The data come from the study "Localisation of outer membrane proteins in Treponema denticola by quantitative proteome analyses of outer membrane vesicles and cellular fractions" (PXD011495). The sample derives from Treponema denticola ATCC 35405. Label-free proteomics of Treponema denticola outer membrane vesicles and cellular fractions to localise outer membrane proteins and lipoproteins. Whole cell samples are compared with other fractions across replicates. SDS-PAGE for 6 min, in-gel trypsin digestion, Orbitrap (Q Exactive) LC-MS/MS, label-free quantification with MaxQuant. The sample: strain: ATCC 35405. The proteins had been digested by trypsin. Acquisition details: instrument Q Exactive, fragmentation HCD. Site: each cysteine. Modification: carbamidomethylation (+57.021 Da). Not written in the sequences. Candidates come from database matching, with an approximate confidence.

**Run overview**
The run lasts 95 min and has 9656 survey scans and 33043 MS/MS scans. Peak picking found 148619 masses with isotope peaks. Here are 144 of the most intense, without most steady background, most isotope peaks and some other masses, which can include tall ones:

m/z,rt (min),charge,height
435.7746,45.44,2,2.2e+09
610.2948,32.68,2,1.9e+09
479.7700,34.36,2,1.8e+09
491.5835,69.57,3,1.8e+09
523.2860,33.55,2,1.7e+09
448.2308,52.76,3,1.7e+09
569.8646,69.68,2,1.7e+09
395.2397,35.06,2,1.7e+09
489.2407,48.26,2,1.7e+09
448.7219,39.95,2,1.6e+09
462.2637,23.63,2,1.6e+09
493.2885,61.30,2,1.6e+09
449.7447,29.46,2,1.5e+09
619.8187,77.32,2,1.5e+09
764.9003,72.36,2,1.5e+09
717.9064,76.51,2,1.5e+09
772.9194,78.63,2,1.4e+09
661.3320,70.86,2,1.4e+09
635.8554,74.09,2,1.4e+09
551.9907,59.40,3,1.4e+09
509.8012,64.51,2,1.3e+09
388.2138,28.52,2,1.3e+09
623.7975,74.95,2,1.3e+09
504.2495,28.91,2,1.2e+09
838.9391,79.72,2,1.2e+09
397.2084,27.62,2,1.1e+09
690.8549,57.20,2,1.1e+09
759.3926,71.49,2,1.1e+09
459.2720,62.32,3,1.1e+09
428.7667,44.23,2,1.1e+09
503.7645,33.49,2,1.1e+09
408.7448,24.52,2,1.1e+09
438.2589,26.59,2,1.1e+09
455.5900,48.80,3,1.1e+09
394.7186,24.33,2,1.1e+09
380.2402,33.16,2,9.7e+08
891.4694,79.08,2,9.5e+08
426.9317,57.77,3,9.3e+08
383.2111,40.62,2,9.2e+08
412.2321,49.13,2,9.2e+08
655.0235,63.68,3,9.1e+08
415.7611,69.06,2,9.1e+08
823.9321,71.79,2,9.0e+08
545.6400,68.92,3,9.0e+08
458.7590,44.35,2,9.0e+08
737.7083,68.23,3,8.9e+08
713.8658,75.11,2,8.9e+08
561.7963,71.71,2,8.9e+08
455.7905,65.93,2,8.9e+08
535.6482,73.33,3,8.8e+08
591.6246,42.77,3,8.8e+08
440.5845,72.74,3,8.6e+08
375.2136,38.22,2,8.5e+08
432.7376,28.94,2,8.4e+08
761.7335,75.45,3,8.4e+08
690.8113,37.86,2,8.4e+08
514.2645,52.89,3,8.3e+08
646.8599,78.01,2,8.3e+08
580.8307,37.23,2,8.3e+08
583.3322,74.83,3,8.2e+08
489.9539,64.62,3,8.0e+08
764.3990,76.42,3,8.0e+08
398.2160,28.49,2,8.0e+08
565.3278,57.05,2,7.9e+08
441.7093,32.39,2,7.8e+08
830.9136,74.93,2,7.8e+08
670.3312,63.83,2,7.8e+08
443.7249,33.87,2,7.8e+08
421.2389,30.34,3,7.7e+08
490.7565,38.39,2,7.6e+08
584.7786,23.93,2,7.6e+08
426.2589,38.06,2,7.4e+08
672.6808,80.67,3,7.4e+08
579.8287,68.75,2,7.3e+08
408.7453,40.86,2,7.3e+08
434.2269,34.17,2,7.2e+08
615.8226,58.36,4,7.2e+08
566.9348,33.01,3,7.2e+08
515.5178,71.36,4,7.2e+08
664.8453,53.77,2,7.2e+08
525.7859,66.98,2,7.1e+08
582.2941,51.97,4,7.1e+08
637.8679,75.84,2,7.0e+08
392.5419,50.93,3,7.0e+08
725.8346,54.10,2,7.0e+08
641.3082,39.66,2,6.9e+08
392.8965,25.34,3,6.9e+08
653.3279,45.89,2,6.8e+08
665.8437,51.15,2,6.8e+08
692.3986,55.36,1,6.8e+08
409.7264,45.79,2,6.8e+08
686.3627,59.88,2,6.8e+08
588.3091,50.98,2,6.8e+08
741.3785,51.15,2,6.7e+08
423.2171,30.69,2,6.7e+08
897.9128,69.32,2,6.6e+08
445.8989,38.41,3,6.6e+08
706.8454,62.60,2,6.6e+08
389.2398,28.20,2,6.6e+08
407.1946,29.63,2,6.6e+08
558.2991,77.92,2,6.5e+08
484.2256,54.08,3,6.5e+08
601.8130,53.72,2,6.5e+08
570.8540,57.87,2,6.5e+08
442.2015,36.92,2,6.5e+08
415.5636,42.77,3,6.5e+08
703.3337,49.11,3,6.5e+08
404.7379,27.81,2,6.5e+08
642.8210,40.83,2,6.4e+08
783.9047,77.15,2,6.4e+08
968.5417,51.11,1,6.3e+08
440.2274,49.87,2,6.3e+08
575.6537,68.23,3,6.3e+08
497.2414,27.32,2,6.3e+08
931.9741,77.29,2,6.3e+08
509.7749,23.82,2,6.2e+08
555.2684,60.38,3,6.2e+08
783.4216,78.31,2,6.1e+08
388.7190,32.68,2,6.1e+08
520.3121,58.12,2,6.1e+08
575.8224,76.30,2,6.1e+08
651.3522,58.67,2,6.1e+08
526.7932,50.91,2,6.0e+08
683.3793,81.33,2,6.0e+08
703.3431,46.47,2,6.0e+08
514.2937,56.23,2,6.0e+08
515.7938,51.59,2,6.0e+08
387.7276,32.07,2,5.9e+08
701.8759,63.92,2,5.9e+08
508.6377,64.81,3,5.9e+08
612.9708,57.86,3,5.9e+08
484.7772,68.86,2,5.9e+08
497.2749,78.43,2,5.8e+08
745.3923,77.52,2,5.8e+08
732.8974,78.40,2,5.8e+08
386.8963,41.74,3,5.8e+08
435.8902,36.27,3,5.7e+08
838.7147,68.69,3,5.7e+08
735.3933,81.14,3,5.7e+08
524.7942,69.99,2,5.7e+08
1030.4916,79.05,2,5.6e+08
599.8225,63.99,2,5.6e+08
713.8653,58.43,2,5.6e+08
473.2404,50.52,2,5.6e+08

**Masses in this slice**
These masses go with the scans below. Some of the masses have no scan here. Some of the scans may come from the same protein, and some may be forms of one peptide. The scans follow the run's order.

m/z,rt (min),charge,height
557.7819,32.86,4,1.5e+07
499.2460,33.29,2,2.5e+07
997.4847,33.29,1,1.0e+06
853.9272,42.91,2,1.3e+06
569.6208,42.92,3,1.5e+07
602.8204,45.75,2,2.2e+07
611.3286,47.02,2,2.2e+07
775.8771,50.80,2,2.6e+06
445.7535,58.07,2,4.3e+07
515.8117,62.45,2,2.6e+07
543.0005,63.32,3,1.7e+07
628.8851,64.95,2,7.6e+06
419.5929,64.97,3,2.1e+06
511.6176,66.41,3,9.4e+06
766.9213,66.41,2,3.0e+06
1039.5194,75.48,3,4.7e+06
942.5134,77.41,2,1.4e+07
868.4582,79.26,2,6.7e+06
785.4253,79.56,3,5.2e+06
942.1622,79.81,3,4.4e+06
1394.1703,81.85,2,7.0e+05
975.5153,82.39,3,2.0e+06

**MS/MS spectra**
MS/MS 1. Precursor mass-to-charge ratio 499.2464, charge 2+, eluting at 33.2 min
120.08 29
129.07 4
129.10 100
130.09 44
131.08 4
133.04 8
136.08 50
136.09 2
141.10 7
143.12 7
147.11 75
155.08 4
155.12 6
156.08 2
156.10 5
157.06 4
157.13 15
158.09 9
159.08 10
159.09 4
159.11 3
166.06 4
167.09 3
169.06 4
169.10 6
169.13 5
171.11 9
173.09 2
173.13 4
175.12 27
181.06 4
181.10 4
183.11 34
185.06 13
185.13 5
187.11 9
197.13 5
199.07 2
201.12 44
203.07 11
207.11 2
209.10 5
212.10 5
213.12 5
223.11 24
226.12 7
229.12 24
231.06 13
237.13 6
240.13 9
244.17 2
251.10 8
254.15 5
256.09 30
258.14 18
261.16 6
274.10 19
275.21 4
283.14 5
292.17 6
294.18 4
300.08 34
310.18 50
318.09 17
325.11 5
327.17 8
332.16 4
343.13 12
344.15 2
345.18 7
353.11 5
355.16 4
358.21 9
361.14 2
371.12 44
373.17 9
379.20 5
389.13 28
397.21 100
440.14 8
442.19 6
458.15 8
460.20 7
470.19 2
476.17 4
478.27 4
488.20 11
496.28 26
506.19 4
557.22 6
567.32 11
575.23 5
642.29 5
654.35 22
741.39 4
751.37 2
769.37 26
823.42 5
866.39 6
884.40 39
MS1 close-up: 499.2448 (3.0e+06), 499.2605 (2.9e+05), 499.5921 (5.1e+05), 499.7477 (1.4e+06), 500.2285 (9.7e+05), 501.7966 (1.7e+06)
Peaks accounted for: 397.21: y3, 129.10: y1-H2O, 147.11: y1, 310.18: y2, 136.08: immonium Y, 130.09: y1-NH3, 201.12: a2, 884.40: y8, 300.08: DDS-H2O internal, 256.09: DSA-H2O internal, 389.13: DDSA internal, 496.28: y4, 769.37: y7, 229.12: b2, 654.35: y6, 274.10: DSA internal, 258.14: SAV internal, 318.09: DDS internal, 567.32: y5, 240.13: SAV-H2O internal, 373.17: DSAV internal, 345.18: SAVS internal, 866.39: y8-H2O, 292.17: y2-H2O, 379.20: y3-H2O, 478.27: y4-H2O, 751.37: y7-H2O, 344.15: b3
Match: IDDSAVSYK (very high)
Source protein: Signal peptide peptidase SppA (sppA, Q73QY7)

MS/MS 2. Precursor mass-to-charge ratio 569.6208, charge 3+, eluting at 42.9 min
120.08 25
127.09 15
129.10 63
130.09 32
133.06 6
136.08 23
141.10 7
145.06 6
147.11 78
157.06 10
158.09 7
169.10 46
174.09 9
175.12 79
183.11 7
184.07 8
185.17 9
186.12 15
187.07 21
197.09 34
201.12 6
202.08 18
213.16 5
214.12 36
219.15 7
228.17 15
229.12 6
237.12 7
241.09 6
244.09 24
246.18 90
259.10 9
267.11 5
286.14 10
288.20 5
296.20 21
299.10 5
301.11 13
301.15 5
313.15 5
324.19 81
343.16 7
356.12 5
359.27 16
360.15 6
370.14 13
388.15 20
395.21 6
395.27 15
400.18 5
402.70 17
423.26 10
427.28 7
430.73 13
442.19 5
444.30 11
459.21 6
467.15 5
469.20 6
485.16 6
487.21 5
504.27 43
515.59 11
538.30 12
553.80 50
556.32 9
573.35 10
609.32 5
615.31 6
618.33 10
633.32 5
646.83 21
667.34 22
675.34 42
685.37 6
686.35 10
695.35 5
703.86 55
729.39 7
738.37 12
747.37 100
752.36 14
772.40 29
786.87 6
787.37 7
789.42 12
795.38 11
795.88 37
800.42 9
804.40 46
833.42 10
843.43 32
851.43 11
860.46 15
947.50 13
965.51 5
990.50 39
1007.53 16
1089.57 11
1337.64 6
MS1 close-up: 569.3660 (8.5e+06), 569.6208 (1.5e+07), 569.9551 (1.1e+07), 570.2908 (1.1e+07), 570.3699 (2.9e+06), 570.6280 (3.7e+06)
Peaks accounted for: 747.37: y14++, 175.12: y1, 703.86: y13++, 553.80: y9++, 804.40: y15++, 504.27: y8++, 675.34: y12++, 990.50: y8-NH3, 795.88: y15-NH3++, 214.12: b2, 197.09: b2-NH3, 843.43: y7-NH3, 772.40: y6-NH3, 120.08: immonium F, 244.09: GGE internal, 187.07: GE internal, 646.83: y11++, 202.08: NS internal, 1007.53: y8, 186.12: a2, 860.46: y7, 430.73: y7++, 301.11: GGGE internal, 738.37: y14-H2O++, 789.42: y6, 444.30: y3, 1089.57: y9-NH3, 795.38: y15-H2O++, 618.33: y10++, 573.35: y4, 286.14: GEV internal, 174.09: NS-CO internal, 259.10: NSG internal, 556.32: y4-NH3, 184.07: NS-H2O internal, 158.09: y1-NH3, 427.28: y3-NH3, 343.16: GGEV internal, 395.21: y6++, 201.12: EV-CO internal, 145.06: SG internal, 685.37: y5-NH3, 241.09: NSG-H2O internal, 229.12: EV internal, 301.15: b3, 609.32: y10-H2O++
Match: VNSGGGEVFASEEIRR (very high)
Source protein: Signal peptide peptidase SppA (sppA, Q73QY7)

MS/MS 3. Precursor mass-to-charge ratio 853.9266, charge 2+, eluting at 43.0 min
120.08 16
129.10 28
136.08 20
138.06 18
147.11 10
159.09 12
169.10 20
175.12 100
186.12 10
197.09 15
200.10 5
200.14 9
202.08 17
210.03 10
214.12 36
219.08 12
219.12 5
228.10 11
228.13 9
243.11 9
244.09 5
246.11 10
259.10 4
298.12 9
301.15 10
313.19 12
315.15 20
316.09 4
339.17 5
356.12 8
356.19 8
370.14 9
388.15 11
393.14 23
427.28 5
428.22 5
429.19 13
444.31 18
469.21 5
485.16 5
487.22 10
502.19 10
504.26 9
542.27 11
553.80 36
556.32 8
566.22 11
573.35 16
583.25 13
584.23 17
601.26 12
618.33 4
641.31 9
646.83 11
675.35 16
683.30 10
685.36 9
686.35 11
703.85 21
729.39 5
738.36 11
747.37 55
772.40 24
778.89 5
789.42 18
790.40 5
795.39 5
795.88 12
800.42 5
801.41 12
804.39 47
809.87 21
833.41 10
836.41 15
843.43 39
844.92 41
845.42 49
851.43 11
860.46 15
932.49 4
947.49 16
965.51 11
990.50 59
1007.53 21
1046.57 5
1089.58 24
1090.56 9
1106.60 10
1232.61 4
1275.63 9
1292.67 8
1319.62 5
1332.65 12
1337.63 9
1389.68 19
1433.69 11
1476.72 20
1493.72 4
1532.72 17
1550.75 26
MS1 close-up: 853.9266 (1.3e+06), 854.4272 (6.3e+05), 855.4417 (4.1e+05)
Same neutral mass as scan 2, in a different charge state and at about the same time. Recurring here: scan 2's y8++, y9++, y10++, y11++, y12++, y13++, y14++ and y15++.
Peaks accounted for: 175.12: y1, 990.50: y8-NH3, 747.37: y14++, 845.42: p-NH3++, 804.39: y15++, 844.92: p-H2O++, 843.43: y7-NH3, 214.12: b2, 553.80: y9++, 772.40: y6-NH3, 1089.58: y9-NH3, 1007.53: y8, 703.85: y13++, 1476.72: y14-NH3, 1389.68: y13-NH3, 444.31: y3, 789.42: y6, 202.08: NS internal, 1532.72: b15, 584.23: b7-NH3, 120.08: immonium F, 675.35: y12++, 573.35: y4, 860.46: y7, 197.09: b2-NH3, 583.25: b7-H2O, 1332.65: y12-NH3, 795.88: y15-NH3++, 601.26: b7, 646.83: y11++, 738.36: y14-H2O++, 301.15: b3, 1106.60: y9, 683.30: b8-NH3, 186.12: a2, 1275.63: y11-NH3, 685.36: y5-NH3, 504.26: y8++, 556.32: y4-NH3, 1292.67: y11, 427.28: y3-NH3, 244.09: GGE internal, 219.12: FA internal, 795.39: y15-H2O++, 259.10: NSG internal, 1493.72: y14, 618.33: y10++
Match: VNSGGGEVFASEEIRR (very high)
Source protein: Signal peptide peptidase SppA (sppA, Q73QY7)

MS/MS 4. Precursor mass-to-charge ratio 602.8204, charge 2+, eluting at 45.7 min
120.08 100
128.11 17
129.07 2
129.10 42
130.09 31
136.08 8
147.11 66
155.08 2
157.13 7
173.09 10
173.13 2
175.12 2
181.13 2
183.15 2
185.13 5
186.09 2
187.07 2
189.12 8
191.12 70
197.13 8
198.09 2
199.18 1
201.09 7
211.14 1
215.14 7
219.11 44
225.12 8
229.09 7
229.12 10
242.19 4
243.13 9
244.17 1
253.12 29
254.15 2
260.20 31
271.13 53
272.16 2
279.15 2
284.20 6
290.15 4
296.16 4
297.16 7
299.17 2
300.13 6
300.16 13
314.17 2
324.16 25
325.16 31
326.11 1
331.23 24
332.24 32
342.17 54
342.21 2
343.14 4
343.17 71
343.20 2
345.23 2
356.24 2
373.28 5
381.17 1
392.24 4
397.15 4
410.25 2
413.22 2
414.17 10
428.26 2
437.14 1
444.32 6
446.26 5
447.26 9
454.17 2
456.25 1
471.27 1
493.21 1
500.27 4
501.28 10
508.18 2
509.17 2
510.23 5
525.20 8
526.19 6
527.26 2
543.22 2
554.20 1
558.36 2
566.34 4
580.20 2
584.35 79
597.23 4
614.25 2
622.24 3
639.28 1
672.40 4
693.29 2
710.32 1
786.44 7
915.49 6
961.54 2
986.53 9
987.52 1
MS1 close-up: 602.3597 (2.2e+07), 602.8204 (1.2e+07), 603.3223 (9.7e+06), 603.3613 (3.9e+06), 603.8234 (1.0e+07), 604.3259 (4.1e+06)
Peaks accounted for: 120.08: immonium F, 191.12: a2, 147.11: y1, 219.11: b2, 129.10: y1-H2O, 260.20: y2, 130.09: y1-NH3, 414.17: NNNA internal, 986.53: y9, 786.44: y7, 300.13: NNA internal, 444.32: y4, 915.49: y8, 373.28: y3, 242.19: y2-H2O, 672.40: y6, 290.15: b3, 343.14: NNN internal, 299.17: NAL internal, 413.22: NNAL internal, 558.36: y5
Match: AFAENNNALIK (very high)
Source protein: Signal peptide peptidase SppA (sppA, Q73QY7)

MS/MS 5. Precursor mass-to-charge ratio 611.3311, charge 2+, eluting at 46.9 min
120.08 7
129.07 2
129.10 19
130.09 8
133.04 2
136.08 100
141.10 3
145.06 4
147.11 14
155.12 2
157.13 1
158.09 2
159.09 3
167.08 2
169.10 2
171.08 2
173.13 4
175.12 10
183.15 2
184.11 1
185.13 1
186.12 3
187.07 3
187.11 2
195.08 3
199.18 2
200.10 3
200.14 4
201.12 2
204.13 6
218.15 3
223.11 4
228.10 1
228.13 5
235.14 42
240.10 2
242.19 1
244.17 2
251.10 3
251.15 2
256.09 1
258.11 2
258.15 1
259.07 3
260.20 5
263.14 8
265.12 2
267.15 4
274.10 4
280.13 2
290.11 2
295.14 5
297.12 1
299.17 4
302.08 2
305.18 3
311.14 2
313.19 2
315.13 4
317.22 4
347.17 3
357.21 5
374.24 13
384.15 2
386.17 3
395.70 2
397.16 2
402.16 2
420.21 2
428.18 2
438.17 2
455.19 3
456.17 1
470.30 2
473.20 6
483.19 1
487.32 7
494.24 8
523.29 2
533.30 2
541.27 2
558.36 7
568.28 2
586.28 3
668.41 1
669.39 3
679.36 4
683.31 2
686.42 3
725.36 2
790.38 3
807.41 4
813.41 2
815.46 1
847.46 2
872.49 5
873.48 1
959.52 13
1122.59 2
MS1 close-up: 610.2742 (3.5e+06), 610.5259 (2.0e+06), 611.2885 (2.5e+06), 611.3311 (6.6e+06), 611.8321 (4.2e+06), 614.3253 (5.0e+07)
Peaks accounted for: 136.08: immonium Y, 235.14: a2, 129.10: y1-H2O, 147.11: y1, 959.52: y9, 374.24: y3, 263.14: b2, 130.09: y1-NH3, 487.32: y4, 558.36: y5, 872.49: y8, 260.20: y2, 228.13: LN internal, 357.21: y3-NH3, 145.06: SG internal, 274.10: SGE internal, 315.13: GEQ internal, 299.17: ALN internal, 200.14: LN-CO internal, 223.11: YS-CO internal, 251.10: YS internal, 669.39: y6-NH3, 386.17: GEQA internal, 686.42: y6, 187.07: GE internal, 200.10: QA internal, 402.16: SGEQ internal, 258.11: EQ internal, 313.19: QAL internal, 240.10: EQ-H2O internal, 1122.59: y10, 470.30: y4-NH3, 256.09: SGE-H2O internal, 185.13: AL internal, 297.12: GEQ-H2O internal, 815.46: y7, 242.19: y2-H2O, 157.13: AL-CO internal
Match: VYSGEQALNLK (very high)
Source protein: Signal peptide peptidase SppA (sppA, Q73QY7)

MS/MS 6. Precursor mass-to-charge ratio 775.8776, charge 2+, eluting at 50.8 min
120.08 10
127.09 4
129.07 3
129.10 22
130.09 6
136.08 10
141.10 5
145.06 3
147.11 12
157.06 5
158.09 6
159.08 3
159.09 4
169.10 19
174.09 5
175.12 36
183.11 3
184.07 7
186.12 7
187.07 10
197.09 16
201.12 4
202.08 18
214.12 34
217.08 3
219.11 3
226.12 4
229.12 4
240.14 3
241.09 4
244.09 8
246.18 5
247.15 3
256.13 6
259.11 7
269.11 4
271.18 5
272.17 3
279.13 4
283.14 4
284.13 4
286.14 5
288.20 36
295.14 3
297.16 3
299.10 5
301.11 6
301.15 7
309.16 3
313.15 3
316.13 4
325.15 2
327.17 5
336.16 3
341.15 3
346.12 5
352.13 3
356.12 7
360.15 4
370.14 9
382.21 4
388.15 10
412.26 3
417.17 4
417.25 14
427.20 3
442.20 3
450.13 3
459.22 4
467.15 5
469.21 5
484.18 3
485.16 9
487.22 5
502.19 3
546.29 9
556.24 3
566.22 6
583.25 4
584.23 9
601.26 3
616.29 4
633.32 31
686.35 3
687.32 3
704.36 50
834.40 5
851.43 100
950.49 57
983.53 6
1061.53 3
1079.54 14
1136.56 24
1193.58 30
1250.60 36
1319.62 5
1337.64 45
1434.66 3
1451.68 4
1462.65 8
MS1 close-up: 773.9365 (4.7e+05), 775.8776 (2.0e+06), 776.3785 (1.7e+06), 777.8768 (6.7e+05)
Relative to scan 3, the neutral mass is about 156.10 Da lighter. The peaks in common include that scan's b2, b3, b7 and y1. Shifted by that mass: that scan's y3 to 288.20 (y2 here), y4 to 417.25 (y3 here), y6 to 633.32 (y5 here), y7 to 704.36 (y6 here), y8 to 851.43 (y7 here).
Peaks accounted for: 851.43: y7, 950.49: y8, 704.36: y6, 1337.64: y13, 1250.60: y12, 288.20: y2, 175.12: y1, 214.12: b2, 633.32: y5, 1193.58: y11, 1136.56: y10, 202.08: NS internal, 197.09: b2-NH3, 417.25: y3, 1079.54: y9, 120.08: immonium F, 187.07: GE internal, 584.23: b7-NH3, 546.29: y4, 244.09: GGE internal, 259.11: NSG internal, 184.07: NS-H2O internal, 186.12: a2, 301.15: b3, 158.09: y1-NH3, 301.11: GGGE internal, 346.12: SEE internal, 174.09: NS-CO internal, 271.18: y2-NH3, 1319.62: y13-H2O, 286.14: GEV internal, 834.40: y7-NH3, 1451.68: y14, 241.09: NSG-H2O internal, 316.13: NSGG internal, 616.29: y5-NH3, 583.25: b7-H2O, 229.12: EV internal, 201.12: EV-CO internal, 284.13: b3-NH3, 283.14: b3-H2O, 217.08: SE internal, 601.26: b7, 1061.53: y9-H2O, 159.08: AS internal, 145.06: SG internal, 341.15: b4-NH3, 247.15: VF internal, 686.35: y6-H2O, 219.11: FA internal, 1434.66: y14-NH3
Match: VNSGGGEVFASEEIR (very high)
Source protein: Signal peptide peptidase SppA (sppA, Q73QY7)

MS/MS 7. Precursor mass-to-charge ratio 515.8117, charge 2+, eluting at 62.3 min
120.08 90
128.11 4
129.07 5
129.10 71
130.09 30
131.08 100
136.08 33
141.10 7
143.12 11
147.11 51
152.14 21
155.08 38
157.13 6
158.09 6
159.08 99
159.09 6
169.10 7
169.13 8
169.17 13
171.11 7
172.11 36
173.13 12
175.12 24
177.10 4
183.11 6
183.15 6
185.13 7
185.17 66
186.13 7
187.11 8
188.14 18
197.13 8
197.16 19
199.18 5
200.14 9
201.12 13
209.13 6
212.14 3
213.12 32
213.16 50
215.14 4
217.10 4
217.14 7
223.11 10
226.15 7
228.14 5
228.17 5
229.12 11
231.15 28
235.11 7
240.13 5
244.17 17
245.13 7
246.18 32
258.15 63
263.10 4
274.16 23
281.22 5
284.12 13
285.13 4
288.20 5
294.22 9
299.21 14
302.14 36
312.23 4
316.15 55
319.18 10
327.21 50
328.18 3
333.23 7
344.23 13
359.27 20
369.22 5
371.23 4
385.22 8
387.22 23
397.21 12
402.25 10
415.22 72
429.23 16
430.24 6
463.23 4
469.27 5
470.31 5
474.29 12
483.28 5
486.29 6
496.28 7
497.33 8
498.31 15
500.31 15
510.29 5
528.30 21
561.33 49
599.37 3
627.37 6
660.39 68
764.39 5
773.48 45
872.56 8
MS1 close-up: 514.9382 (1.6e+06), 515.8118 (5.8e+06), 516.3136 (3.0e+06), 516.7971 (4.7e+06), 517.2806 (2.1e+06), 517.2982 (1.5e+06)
Peaks accounted for: 131.08: a2, 159.08: b2, 415.22: LVSD internal, 129.10: y1-H2O, 660.39: y6, 258.15: b3, 316.15: SDL internal, 147.11: y1, 561.33: y5, 773.48: y7, 302.14: VSD internal, 246.18: y2, 130.09: y1-NH3, 359.27: y3, 284.12: VSD-H2O internal, 474.29: y4, 240.13: b3-H2O, 228.17: y2-H2O, 312.23: VLV internal, 371.23: b4
Match: SAVLVSDLVK (very high)
Source protein: Signal peptide peptidase SppA (sppA, Q73QY7)

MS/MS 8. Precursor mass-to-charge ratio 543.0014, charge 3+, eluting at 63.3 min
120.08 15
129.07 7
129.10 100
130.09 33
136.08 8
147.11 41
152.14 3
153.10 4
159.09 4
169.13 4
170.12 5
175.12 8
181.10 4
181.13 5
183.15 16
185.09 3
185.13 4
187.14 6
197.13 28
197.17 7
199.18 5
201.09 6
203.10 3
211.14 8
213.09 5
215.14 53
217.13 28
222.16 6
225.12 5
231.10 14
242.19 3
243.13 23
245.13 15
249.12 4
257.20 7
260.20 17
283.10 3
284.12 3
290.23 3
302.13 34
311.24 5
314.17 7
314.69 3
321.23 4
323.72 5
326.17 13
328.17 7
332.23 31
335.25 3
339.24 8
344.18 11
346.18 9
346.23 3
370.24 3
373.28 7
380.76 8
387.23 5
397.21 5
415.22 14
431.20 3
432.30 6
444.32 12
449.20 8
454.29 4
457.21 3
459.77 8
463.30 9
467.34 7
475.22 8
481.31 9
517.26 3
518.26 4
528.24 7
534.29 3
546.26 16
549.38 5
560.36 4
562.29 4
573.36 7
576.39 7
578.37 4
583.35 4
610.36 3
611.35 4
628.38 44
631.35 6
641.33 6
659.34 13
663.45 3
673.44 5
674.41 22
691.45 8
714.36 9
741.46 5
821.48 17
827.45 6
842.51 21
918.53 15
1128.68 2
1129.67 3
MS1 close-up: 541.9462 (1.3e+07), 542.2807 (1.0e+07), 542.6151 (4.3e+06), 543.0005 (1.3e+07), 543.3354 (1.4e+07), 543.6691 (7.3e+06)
Peaks accounted for: 129.10: y1-H2O, 215.14: a2, 147.11: y1, 302.13: TEA internal, 130.09: y1-NH3, 243.13: b2, 674.41: y6, 260.20: y2, 821.48: y7, 546.26: PFTEA internal, 918.53: y8, 120.08: immonium F, 415.22: TEAL internal, 659.34: PFTEAL internal, 444.32: y4, 481.31: b4-H2O, 346.18: PFT internal, 691.45: b6-H2O, 475.22: PFTE internal, 459.77: y8++, 339.24: KPL internal, 449.20: FTEA internal, 373.28: y3, 328.17: PFT-H2O internal, 573.36: y5, 314.17: EAL internal, 187.14: y3++, 225.12: b2-H2O, 578.37: b5-H2O, 242.19: y2-H2O, 346.23: b6-H2O++, 284.12: TEA-H2O internal, 1128.68: y10
Match: EIKKPLPFTEALIK (very high)
Source protein: Signal peptide peptidase SppA (sppA, Q73QY7)

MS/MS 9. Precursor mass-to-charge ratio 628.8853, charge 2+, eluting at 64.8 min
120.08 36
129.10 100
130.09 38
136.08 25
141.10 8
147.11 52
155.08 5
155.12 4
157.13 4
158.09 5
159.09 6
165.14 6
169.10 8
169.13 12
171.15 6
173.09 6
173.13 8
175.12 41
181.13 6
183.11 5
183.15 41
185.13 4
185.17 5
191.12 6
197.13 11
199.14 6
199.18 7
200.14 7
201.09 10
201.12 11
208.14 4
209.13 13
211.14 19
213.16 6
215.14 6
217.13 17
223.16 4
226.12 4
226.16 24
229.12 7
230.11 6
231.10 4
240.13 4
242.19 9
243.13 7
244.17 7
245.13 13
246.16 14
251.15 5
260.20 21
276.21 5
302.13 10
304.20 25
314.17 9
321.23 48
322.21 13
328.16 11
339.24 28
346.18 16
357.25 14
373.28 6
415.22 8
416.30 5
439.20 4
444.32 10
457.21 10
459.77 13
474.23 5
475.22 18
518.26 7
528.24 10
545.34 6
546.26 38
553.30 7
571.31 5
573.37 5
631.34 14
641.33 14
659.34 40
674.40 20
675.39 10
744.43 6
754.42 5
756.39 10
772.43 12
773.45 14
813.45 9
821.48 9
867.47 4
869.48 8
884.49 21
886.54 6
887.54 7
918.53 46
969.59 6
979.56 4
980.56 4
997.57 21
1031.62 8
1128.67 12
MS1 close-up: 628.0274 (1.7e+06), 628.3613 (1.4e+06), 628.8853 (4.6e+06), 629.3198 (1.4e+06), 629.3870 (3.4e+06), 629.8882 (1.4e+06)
Relative to scan 8, this peptide measures about 370.23 Da lighter. Recurring here: scan 8's y2, y3, y4, y5, y7, y8, y8++ and y10.
Peaks accounted for: 129.10: y1-H2O, 147.11: y1, 321.23: b3-H2O, 918.53: y8, 659.34: PFTEAL internal, 546.26: PFTEA internal, 130.09: y1-NH3, 120.08: immonium F, 339.24: b3, 226.16: b2, 997.57: b9, 884.49: b8, 260.20: y2, 475.22: PFTE internal, 346.18: PFT internal, 322.21: b3-NH3, 459.77: y8++, 209.13: b2-NH3, 1128.67: y10, 302.13: TEA internal, 444.32: y4, 813.45: b7, 821.48: y7, 242.19: y2-H2O, 1031.62: y9, 415.22: TEAL internal, 373.28: y3, 573.37: y5, 979.56: b9-H2O, 867.47: b8-NH3, 980.56: b9-NH3, 208.14: b2-H2O
Match: KPLPFTEALIK (very high)
Source protein: Signal peptide peptidase SppA (sppA, Q73QY7)
Probably co-isolated: EALKEPVTQIVEEIKR/3 at m/z 628.03, with 175.12: y1, 201.09: b2, 314.17: b3, 416.30: y3, 545.34: y4, 571.31: b5, 773.45: y6, 886.54: y7

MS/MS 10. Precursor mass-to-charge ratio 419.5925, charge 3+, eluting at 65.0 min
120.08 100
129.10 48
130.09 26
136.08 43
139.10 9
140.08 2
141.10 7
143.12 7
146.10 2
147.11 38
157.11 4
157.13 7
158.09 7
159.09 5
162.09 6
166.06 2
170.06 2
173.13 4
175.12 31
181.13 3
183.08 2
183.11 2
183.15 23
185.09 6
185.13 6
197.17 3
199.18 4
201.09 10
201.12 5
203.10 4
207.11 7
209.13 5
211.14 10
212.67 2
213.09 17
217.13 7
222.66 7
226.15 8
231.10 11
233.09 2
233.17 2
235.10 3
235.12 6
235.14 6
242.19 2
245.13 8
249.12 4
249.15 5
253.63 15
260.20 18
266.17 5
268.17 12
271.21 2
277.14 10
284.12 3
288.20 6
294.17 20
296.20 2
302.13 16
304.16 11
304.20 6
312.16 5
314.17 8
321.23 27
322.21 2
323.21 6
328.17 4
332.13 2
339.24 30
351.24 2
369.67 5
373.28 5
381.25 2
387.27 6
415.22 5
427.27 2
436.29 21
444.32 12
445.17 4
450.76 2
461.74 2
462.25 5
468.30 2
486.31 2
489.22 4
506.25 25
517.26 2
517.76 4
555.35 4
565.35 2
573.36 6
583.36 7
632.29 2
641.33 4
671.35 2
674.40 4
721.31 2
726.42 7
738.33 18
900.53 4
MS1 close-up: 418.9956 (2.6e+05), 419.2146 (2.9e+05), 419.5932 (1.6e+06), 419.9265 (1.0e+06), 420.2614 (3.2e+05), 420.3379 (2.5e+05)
The same neutral mass as scan 9, at another charge and at about the same time. The peaks in common include scan 9's b2, b3, y1, y2, y3, y4 and y5.
Peaks accounted for: 120.08: immonium F, 129.10: y1-H2O, 147.11: y1, 339.24: b3, 321.23: b3-H2O, 130.09: y1-NH3, 436.29: b4, 260.20: y2, 302.13: TEA internal, 444.32: y4, 226.15: b2, 314.17: EAL internal, 583.36: b5, 573.36: y5, 373.28: y3, 209.13: b2-NH3, 415.22: TEAL internal, 555.35: y5-H2O, 674.40: y6, 900.53: y8-H2O, 284.12: TEA-H2O internal, 242.19: y2-H2O, 450.76: y8-H2O++, 322.21: b3-NH3, 565.35: b5-H2O
Match: KPLPFTEALIK (very high)
Source protein: Signal peptide peptidase SppA (sppA, Q73QY7)

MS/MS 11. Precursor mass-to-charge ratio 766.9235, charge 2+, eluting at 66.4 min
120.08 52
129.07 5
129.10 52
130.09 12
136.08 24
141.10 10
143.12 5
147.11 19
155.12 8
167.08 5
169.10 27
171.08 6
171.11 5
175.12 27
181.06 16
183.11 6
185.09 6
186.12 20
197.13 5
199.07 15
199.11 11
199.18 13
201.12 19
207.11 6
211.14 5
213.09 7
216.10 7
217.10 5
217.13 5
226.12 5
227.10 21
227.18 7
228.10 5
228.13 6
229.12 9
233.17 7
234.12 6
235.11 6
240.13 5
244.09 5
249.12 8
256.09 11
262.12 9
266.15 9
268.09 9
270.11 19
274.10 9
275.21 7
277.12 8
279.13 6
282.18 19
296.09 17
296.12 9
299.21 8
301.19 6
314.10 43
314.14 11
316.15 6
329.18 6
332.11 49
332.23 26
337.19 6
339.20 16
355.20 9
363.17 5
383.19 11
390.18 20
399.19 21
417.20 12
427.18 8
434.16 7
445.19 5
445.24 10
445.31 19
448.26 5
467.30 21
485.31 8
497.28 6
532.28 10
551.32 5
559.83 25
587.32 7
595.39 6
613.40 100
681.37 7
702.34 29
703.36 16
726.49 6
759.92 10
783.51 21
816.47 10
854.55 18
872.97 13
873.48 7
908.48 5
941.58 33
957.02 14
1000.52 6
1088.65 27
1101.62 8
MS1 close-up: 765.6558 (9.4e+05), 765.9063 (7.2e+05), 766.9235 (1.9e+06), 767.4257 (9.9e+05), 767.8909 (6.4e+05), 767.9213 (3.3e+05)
Peaks accounted for: 613.40: y6, 120.08: immonium F, 129.10: y1-H2O, 332.11: b3, 314.10: b3-H2O, 941.58: y10, 1088.65: y11, 332.23: y3, 783.51: y8, 467.30: PAIGK internal, 147.11: y1, 445.31: y4, 282.18: IPA internal, 854.55: y9, 339.20: AGIP internal, 199.07: b2-H2O, 417.20: a4, 130.09: y1-NH3, 427.18: b4-H2O, 299.21: IGK internal, 216.10: SAG internal, 275.21: y2, 316.15: SDI internal, 726.49: y7, 329.18: SAGI internal, 363.17: FSAG internal, 445.19: b4
Match: ESDIFSAGIPAIGKK (very high)
Source protein: Signal peptide peptidase SppA (sppA, Q73QY7)

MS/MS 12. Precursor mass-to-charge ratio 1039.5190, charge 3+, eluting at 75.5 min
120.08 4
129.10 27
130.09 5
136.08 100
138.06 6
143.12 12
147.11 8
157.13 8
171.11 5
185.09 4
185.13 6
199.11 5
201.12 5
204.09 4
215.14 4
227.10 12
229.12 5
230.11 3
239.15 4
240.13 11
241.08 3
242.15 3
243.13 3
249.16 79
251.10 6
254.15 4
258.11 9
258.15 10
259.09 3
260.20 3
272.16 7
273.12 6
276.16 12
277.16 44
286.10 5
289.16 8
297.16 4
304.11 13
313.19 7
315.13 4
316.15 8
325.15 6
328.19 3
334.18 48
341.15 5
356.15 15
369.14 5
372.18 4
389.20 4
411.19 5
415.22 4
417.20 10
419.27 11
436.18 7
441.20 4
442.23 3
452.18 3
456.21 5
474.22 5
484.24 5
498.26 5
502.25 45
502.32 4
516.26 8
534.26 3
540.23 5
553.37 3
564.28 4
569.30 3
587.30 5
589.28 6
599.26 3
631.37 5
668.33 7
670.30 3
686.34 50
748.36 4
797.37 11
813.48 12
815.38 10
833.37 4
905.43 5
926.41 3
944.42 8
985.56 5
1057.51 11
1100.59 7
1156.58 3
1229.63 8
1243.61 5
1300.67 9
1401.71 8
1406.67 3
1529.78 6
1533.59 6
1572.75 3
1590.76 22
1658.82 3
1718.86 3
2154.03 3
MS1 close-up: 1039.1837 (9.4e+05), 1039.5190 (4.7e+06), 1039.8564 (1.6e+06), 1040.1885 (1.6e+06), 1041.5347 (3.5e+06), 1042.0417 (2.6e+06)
Peaks accounted for: 136.08: immonium Y, 249.16: a2, 686.34: y6, 334.18: b3, 502.25: y4, 277.16: b2, 129.10: y1-H2O, 1590.76: y14, 356.15: EEP internal, 304.11: TSD internal, 276.16: y2, 227.10: EP internal, 143.12: LG-CO internal, 797.37: y7-H2O, 1057.51: y9, 815.38: y7, 258.15: y2-H2O, 944.42: y8, 147.11: y1, 316.15: SDL internal, 436.18: YSGQ internal, 668.33: y6-H2O, 313.19: KPS internal, 272.16: GIT internal, 273.12: SGQ internal, 589.28: y5, 251.10: YS internal, 540.23: PSPEE internal, 411.19: EPSP internal, 1243.61: y11, 130.09: y1-NH3, 199.11: EP-CO internal, 229.12: DL internal, 484.24: y4-H2O, 286.10: TSD-H2O internal, 201.12: DL-CO internal, 171.11: LG internal, 185.09: PS internal, 215.14: IT internal, 254.15: GIT-H2O internal, 372.18: LEE internal, 259.09: EE internal, 241.08: EE-H2O internal, 926.41: y8-H2O, 534.26: PSYSV internal, 1156.58: y10, 1572.75: y14-H2O, 328.19: DLV internal, 1718.86: y15, 243.13: LE internal, 2154.03: y19, 1406.67: y12
Match: YLGITSDLVYSGQKPSYSVLEEPSPEEK with an M+1 precursor (very high)
Source protein: Signal peptide peptidase SppA (sppA, Q73QY7)

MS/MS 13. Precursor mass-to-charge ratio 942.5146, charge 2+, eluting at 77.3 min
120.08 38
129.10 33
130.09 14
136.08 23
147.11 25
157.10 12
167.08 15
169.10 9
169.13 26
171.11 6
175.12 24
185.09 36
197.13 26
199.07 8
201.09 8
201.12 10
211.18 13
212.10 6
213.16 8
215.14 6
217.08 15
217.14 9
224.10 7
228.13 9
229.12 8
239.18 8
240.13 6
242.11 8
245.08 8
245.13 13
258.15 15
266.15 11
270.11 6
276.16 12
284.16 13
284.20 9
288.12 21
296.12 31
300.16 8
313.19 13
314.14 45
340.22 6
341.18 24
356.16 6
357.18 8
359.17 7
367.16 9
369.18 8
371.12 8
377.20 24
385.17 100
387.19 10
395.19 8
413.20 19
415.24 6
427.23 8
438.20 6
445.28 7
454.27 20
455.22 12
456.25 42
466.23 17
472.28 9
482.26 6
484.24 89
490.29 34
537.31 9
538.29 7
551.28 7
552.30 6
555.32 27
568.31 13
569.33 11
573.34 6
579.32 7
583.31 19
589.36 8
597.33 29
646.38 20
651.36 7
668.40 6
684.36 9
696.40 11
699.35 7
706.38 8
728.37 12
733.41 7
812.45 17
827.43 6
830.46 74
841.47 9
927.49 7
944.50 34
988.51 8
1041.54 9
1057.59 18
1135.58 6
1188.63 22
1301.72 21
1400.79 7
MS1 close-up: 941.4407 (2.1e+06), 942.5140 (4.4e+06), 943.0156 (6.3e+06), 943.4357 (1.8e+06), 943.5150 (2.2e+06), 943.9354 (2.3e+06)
Peaks accounted for: 385.17: PSEA internal, 484.24: b5, 830.46: y8, 314.14: PSE internal, 456.25: a5, 944.50: y9, 490.29: y4, 129.10: y1-H2O, 296.12: PSE-H2O internal, 597.33: PSEAVL internal, 555.32: a6, 197.13: b2, 169.13: a2, 147.11: y1, 377.20: y3, 341.18: PSGV internal, 1188.63: y11, 288.12: SEA internal, 1301.72: y12, 646.38: y6, 454.27: PSGVL internal, 583.31: b6, 413.20: b4, 1057.59: y10, 466.23: b5-H2O, 812.45: y8-H2O, 258.15: y2-H2O, 130.09: y1-NH3, 284.16: b3, 276.16: y2, 266.15: b3-H2O, 696.40: b7, 387.19: SEAV internal, 284.20: AVL internal, 472.28: y4-H2O, 395.19: b4-H2O, 242.11: PSG internal, 589.36: y5, 300.16: EAV internal, 733.41: y7, 224.10: PSG-H2O internal, 1400.79: y13, 359.17: MIN internal, 651.36: y12++, 270.11: SEA-H2O internal, 415.24: AVLM internal, 668.40: a7, 356.16: NPSG internal, 827.43: b8
Match: VPSEAVLMINPSGVLTEK (very high)
Source protein: Signal peptide peptidase SppA (sppA, Q73QY7)

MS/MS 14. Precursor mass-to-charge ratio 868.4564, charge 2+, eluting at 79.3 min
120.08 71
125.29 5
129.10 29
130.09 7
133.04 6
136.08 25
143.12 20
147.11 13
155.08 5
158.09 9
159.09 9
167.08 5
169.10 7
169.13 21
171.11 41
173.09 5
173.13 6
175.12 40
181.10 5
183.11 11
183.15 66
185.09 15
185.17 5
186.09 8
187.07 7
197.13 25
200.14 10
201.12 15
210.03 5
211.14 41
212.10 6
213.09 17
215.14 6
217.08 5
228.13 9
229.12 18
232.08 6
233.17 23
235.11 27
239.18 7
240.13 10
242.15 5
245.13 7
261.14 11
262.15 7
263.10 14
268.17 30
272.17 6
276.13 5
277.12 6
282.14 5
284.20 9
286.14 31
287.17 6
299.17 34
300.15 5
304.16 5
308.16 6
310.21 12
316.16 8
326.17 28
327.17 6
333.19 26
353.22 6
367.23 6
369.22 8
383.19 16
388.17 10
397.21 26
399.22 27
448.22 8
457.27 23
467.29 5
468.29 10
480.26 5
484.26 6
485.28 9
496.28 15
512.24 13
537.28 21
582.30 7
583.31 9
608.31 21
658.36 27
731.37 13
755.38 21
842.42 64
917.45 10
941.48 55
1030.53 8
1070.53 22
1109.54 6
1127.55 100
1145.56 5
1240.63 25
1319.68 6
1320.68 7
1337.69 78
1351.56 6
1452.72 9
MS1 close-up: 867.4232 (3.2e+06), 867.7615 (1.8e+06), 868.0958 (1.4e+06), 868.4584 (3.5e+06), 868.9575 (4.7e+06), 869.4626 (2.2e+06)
Peaks accounted for: 1127.55: y11, 1337.69: y13, 120.08: immonium F, 183.15: PL-CO internal, 842.42: y8, 941.48: y9, 211.14: PL internal, 171.11: b2, 175.12: y1, 286.14: GID internal, 268.17: PLG internal, 326.17: IDP internal, 235.11: SF internal, 399.22: b4, 333.19: y3, 397.21: PLGE internal, 1240.63: y12, 1070.53: y10, 537.28: y5, 755.38: y7, 608.31: y6, 143.12: a2, 229.12: ID internal, 213.09: DP internal, 383.19: GIDP internal, 496.28: b5, 185.09: DP-CO internal, 201.12: ID-CO internal, 468.29: a5, 158.09: y1-NH3, 583.31: PLGEVS internal, 1452.72: y14, 284.20: b3, 316.16: y3-NH3, 262.15: y2, 245.13: y2-NH3, 187.07: GE internal, 1320.68: y13-H2O 13C, 1109.54: y11-H2O, 1319.68: y13-H2O, 480.26: y4, 276.13: FAG internal
Match: IGIDPLGEVSFAGFASR (very high)
Source protein: Signal peptide peptidase SppA (sppA, Q73QY7)

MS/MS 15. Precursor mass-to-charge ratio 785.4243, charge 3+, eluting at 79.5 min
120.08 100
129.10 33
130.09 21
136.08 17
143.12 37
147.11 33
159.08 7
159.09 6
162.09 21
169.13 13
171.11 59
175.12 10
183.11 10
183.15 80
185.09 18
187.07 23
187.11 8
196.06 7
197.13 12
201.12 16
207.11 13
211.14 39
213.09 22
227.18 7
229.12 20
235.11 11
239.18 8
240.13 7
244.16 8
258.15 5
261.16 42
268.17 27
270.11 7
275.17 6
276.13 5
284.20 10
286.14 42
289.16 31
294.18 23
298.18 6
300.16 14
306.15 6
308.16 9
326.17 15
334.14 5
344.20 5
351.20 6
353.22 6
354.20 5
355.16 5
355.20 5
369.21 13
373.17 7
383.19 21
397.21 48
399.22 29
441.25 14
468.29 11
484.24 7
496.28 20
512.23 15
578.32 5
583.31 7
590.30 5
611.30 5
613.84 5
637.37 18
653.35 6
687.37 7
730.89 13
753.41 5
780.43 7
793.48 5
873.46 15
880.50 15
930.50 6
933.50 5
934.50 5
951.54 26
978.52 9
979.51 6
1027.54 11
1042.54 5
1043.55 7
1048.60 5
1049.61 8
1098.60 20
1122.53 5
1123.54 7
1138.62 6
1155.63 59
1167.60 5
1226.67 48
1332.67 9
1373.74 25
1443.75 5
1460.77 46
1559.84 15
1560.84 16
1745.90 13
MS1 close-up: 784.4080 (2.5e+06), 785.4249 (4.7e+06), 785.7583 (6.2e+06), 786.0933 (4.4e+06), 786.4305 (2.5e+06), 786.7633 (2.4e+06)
Compared with scan 14, this peptide measures about 618.35 Da heavier. Shared peaks include scan 14's b2, b3, b4 and b5. Shifted by that mass: scan 14's y1 to 793.48 (y6 here), y2 to 880.50 (y7 here), y3 to 951.54 (y8 here), y4 to 1098.60 (y9 here), y5 to 1155.63 (y10 here).
Peaks accounted for: 120.08: immonium F, 183.15: PL-CO internal, 171.11: b2, 1155.63: y10, 397.21: PLGE internal, 1226.67: y11, 1460.77: y13, 286.14: GID internal, 211.14: PL internal, 143.12: a2, 129.10: y1-H2O, 147.11: y1, 399.22: b4, 268.17: PLG internal, 951.54: y8, 1373.74: y12, 294.18: y2, 187.07: GE internal, 213.09: DP internal, 383.19: GIDP internal, 130.09: y1-NH3, 229.12: ID internal, 496.28: b5, 1098.60: y9, 185.09: DP-CO internal, 637.37: y5, 201.12: ID-CO internal, 1560.84: y14 13C, 326.17: IDP internal, 880.50: y7, 873.46: y16++, 1559.84: y14, 300.16: LGE internal, 441.25: y3, 1745.90: y16, 169.13: PV-CO internal, 207.11: SF-CO internal, 730.89: y13++, 197.13: PV internal, 468.29: a5, 235.11: SF internal, 284.20: b3, 978.52: y18++, 187.11: VS internal, 583.31: PLGEVS internal, 373.17: GEVS internal, 159.08: AS internal, 687.37: y12++, 780.43: y14++, 1138.62: y10-NH3, 306.15: SFA internal, 613.84: y11++, 276.13: FAG internal, 793.48: y6, 344.20: PVF internal, 1443.75: y13-NH3, 578.32: y10++
Match: IGIDPLGEVSFAGFASRPVFFK (very high)
Source protein: Signal peptide peptidase SppA (sppA, Q73QY7)

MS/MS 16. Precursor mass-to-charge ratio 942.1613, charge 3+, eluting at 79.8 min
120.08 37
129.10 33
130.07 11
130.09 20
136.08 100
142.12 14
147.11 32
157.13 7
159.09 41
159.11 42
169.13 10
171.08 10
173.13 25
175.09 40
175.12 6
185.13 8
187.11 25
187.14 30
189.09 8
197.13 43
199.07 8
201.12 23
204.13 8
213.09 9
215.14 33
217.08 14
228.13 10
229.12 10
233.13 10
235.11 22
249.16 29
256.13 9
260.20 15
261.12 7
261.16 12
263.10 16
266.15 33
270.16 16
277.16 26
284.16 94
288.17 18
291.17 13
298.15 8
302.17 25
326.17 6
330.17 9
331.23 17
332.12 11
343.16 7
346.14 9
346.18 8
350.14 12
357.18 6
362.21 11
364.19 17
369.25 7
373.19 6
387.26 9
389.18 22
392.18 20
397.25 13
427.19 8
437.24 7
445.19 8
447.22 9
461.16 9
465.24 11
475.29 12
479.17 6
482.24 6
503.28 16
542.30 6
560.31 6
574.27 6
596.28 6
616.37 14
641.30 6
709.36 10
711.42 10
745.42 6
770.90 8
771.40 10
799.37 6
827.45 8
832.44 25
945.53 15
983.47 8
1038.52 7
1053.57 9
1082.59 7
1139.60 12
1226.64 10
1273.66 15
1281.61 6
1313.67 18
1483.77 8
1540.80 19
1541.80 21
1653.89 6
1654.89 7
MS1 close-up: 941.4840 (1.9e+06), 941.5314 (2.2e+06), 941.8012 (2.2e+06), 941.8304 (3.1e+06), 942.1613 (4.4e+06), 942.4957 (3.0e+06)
Peaks accounted for: 136.08: immonium Y, 284.16: b3-H2O, 197.13: b2-H2O, 120.08: immonium F, 129.10: y1-H2O, 215.14: b2, 147.11: y1, 187.14: a2, 249.16: LY-CO internal, 277.16: LY internal, 302.17: b3, 173.13: SL-CO internal, 832.44: y8, 201.12: SL internal, 235.11: FS internal, 1541.80: y16 13C, 130.09: y1-NH3, 392.18: YLD internal, 1540.80: y16, 1313.67: y13, 364.19: SLY internal, 331.23: y3, 503.28: y5, 263.10: DF internal, 260.20: y2, 945.53: y9, 616.37: y6, 217.08: SE internal, 397.25: b4-H2O, 350.14: DFS internal, 1139.60: y11, 332.12: DFS-H2O internal, 465.24: TSLY internal, 229.12: LD internal, 228.13: LGG internal, 171.08: TS-H2O internal, 1226.64: y12, 330.17: SEL internal, 346.18: SLY-H2O internal, 199.07: SE-H2O internal, 189.09: TS internal, 1483.77: y15, 770.90: y16++, 185.13: AL internal, 827.45: y17++, 157.13: AL-CO internal, 1654.89: y17 13C, 1082.59: y10, 745.42: y7, 1653.89: y17, 357.18: ELGG internal, 479.17: DFSE internal
Match: ITSLYLDFSELGGLSSGHLSELGDALK with an M+2 precursor (very high)
Source protein: Signal peptide peptidase SppA (sppA, Q73QY7)

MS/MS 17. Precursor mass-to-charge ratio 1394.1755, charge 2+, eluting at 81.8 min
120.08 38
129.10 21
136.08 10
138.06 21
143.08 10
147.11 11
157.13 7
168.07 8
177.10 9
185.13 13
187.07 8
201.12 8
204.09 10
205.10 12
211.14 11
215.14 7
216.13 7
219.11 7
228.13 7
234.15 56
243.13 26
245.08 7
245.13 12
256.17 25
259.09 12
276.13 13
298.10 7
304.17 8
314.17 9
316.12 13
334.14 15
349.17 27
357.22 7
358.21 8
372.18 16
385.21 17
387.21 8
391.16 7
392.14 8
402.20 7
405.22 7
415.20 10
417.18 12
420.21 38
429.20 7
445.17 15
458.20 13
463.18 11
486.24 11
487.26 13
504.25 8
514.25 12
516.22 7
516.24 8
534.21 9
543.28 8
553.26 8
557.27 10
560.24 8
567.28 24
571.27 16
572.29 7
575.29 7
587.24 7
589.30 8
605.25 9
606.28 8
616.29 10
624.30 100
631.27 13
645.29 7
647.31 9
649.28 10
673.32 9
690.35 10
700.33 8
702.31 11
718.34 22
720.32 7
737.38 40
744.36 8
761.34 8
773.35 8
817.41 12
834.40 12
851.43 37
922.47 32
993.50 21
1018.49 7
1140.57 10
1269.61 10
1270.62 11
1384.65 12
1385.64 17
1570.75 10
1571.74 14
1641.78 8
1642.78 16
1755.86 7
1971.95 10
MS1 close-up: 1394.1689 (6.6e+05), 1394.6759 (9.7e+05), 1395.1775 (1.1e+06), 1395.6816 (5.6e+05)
Peaks accounted for: 624.30: y6, 234.15: y2, 737.38: y7, 420.21: y4, 120.08: immonium F, 851.43: y8, 922.47: y9, 349.17: y3, 243.13: LE internal, 256.17: b3, 567.28: y5, 718.34: b7, 993.50: y10, 129.10: y1-H2O, 385.21: b4, 372.18: LEE internal, 571.27: b6, 334.14: EGF internal, 316.12: EEG internal, 276.13: GFA internal, 185.13: AL internal, 259.09: EE internal, 205.10: GF internal, 514.25: b5, 817.41: b8, 834.40: y8-NH3, 1384.65: y13, 1270.62: y12 13C, 147.11: y1, 1140.57: y11, 690.35: a7, 1570.75: y15, 1269.61: y12, 143.08: b2, 177.10: GF-CO internal, 314.17: ALE internal, 1641.78: y16, 392.14: DEF internal, 201.12: VT internal, 304.17: GFV internal, 553.26: b6-H2O, 700.33: b7-H2O, 187.07: EG internal, 543.28: a6, 245.08: DE internal, 216.13: y2-H2O, 402.20: y4-H2O, 215.14: LE-CO internal, 228.13: NI internal, 157.13: AL-CO internal, 219.11: FA internal, 298.10: EEG-H2O internal
Match: AALEEGFVTDIASVDEFAANIGFADSK (very high)
Source protein: Signal peptide peptidase SppA (sppA, Q73QY7)

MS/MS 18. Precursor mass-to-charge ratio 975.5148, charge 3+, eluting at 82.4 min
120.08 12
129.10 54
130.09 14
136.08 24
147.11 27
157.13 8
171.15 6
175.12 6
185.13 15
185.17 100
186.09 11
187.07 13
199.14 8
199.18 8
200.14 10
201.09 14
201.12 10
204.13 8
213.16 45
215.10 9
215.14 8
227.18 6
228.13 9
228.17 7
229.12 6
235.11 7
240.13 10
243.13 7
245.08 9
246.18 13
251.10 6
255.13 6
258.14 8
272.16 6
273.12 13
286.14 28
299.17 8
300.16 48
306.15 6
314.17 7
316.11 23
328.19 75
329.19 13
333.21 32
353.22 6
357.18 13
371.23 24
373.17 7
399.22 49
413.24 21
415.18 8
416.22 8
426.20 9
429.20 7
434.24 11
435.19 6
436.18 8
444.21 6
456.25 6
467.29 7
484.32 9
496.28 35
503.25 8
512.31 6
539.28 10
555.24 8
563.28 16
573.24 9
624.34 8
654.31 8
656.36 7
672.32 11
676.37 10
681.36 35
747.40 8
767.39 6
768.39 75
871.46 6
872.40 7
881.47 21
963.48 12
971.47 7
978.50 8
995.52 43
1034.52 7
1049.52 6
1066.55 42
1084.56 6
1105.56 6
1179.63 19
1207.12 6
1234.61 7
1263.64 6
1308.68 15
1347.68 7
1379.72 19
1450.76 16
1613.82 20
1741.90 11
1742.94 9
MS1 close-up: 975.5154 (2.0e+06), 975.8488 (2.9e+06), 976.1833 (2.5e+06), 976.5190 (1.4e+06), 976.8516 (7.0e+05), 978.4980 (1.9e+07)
Peaks accounted for: 185.17: a2, 328.19: b3, 768.39: y7, 129.10: y1-H2O, 399.22: b4, 300.16: DAL internal, 213.16: b2, 995.52: y9, 1066.55: y10, 496.28: y4, 681.36: y6, 333.21: y3, 286.14: VDA internal, 147.11: y1, 136.08: immonium Y, 371.23: a4, 316.11: DEA internal, 881.47: y8, 1613.82: y15, 1379.72: y13, 1179.63: y11, 1450.76: y14, 1308.68: y12, 185.13: AL internal, 130.09: y1-NH3, 201.09: EA internal, 246.18: y2, 187.07: DA internal, 273.12: SGQ internal, 357.18: DALG internal, 1741.90: y16, 434.24: KYAA internal, 186.09: AN internal, 201.12: SL internal, 200.14: NI-CO internal, 240.13: LGS-H2O internal, 484.32: a5, 215.10: VD internal, 245.08: DE internal, 228.13: NI internal, 299.17: LAN internal, 157.13: AL-CO internal, 624.34: y5, 978.50: y9-NH3, 415.18: DEAV internal, 436.18: SGQY internal, 258.14: LGS internal, 215.14: EL-CO internal, 235.11: YA internal, 228.17: y2-H2O, 1347.68: y26-H2O++, 314.17: AEL internal, 429.20: LDEA internal, 656.36: b7, 243.13: EL internal, 373.17: GSLD internal, 229.12: LD internal, 306.15: YAA internal, 512.31: b5, 251.10: YS internal, 1049.52: y10-NH3, 1207.12: y23++, 871.46: y16++, 435.19: YAAE internal, 1084.56: b11
Match: LVDALGSLDEAVKYAAELANISGQYSVK (very high)
Source protein: Signal peptide peptidase SppA (sppA, Q73QY7)

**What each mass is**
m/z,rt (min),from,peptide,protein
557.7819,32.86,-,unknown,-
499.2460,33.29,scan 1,IDDSAVSYK,sppA
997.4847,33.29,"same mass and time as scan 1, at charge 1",IDDSAVSYK,sppA
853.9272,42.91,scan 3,VNSGGGEVFASEEIRR,sppA
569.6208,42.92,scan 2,VNSGGGEVFASEEIRR,sppA
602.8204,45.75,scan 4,AFAENNNALIK,sppA
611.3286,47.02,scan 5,VYSGEQALNLK,sppA
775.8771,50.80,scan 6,VNSGGGEVFASEEIR,sppA
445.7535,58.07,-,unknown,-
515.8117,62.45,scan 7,SAVLVSDLVK,sppA
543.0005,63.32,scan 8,EIKKPLPFTEALIK,sppA
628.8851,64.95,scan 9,KPLPFTEALIK,sppA
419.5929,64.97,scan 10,KPLPFTEALIK,sppA
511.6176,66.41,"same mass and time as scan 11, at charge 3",ESDIFSAGIPAIGKK,sppA
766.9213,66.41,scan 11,ESDIFSAGIPAIGKK,sppA
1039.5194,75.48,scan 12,YLGITSDLVYSGQKPSYSVLEEPSPEEK with an M+1 precursor,sppA
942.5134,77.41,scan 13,VPSEAVLMINPSGVLTEK,sppA
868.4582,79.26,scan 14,IGIDPLGEVSFAGFASR,sppA
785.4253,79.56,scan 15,IGIDPLGEVSFAGFASRPVFFK,sppA
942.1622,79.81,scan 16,ITSLYLDFSELGGLSSGHLSELGDALK with an M+2 precursor,sppA
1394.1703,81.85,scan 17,AALEEGFVTDIASVDEFAANIGFADSK,sppA
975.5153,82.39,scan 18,LVDALGSLDEAVKYAAELANISGQYSVK,sppA

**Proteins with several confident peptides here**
- Scans 1, 2, 3, 4, 5, 6, 7, 8, 9, 10, 11, 12, 13, 14, 15, 16, 17 and 18: 16 peptides of Signal peptide peptidase SppA (sppA, Q73QY7). These scans cover residues 57-99, 110-136, 166-187, 253-263, 272-298, 342-350, 371-386, 447-474 and 511-563 of its 609 residues.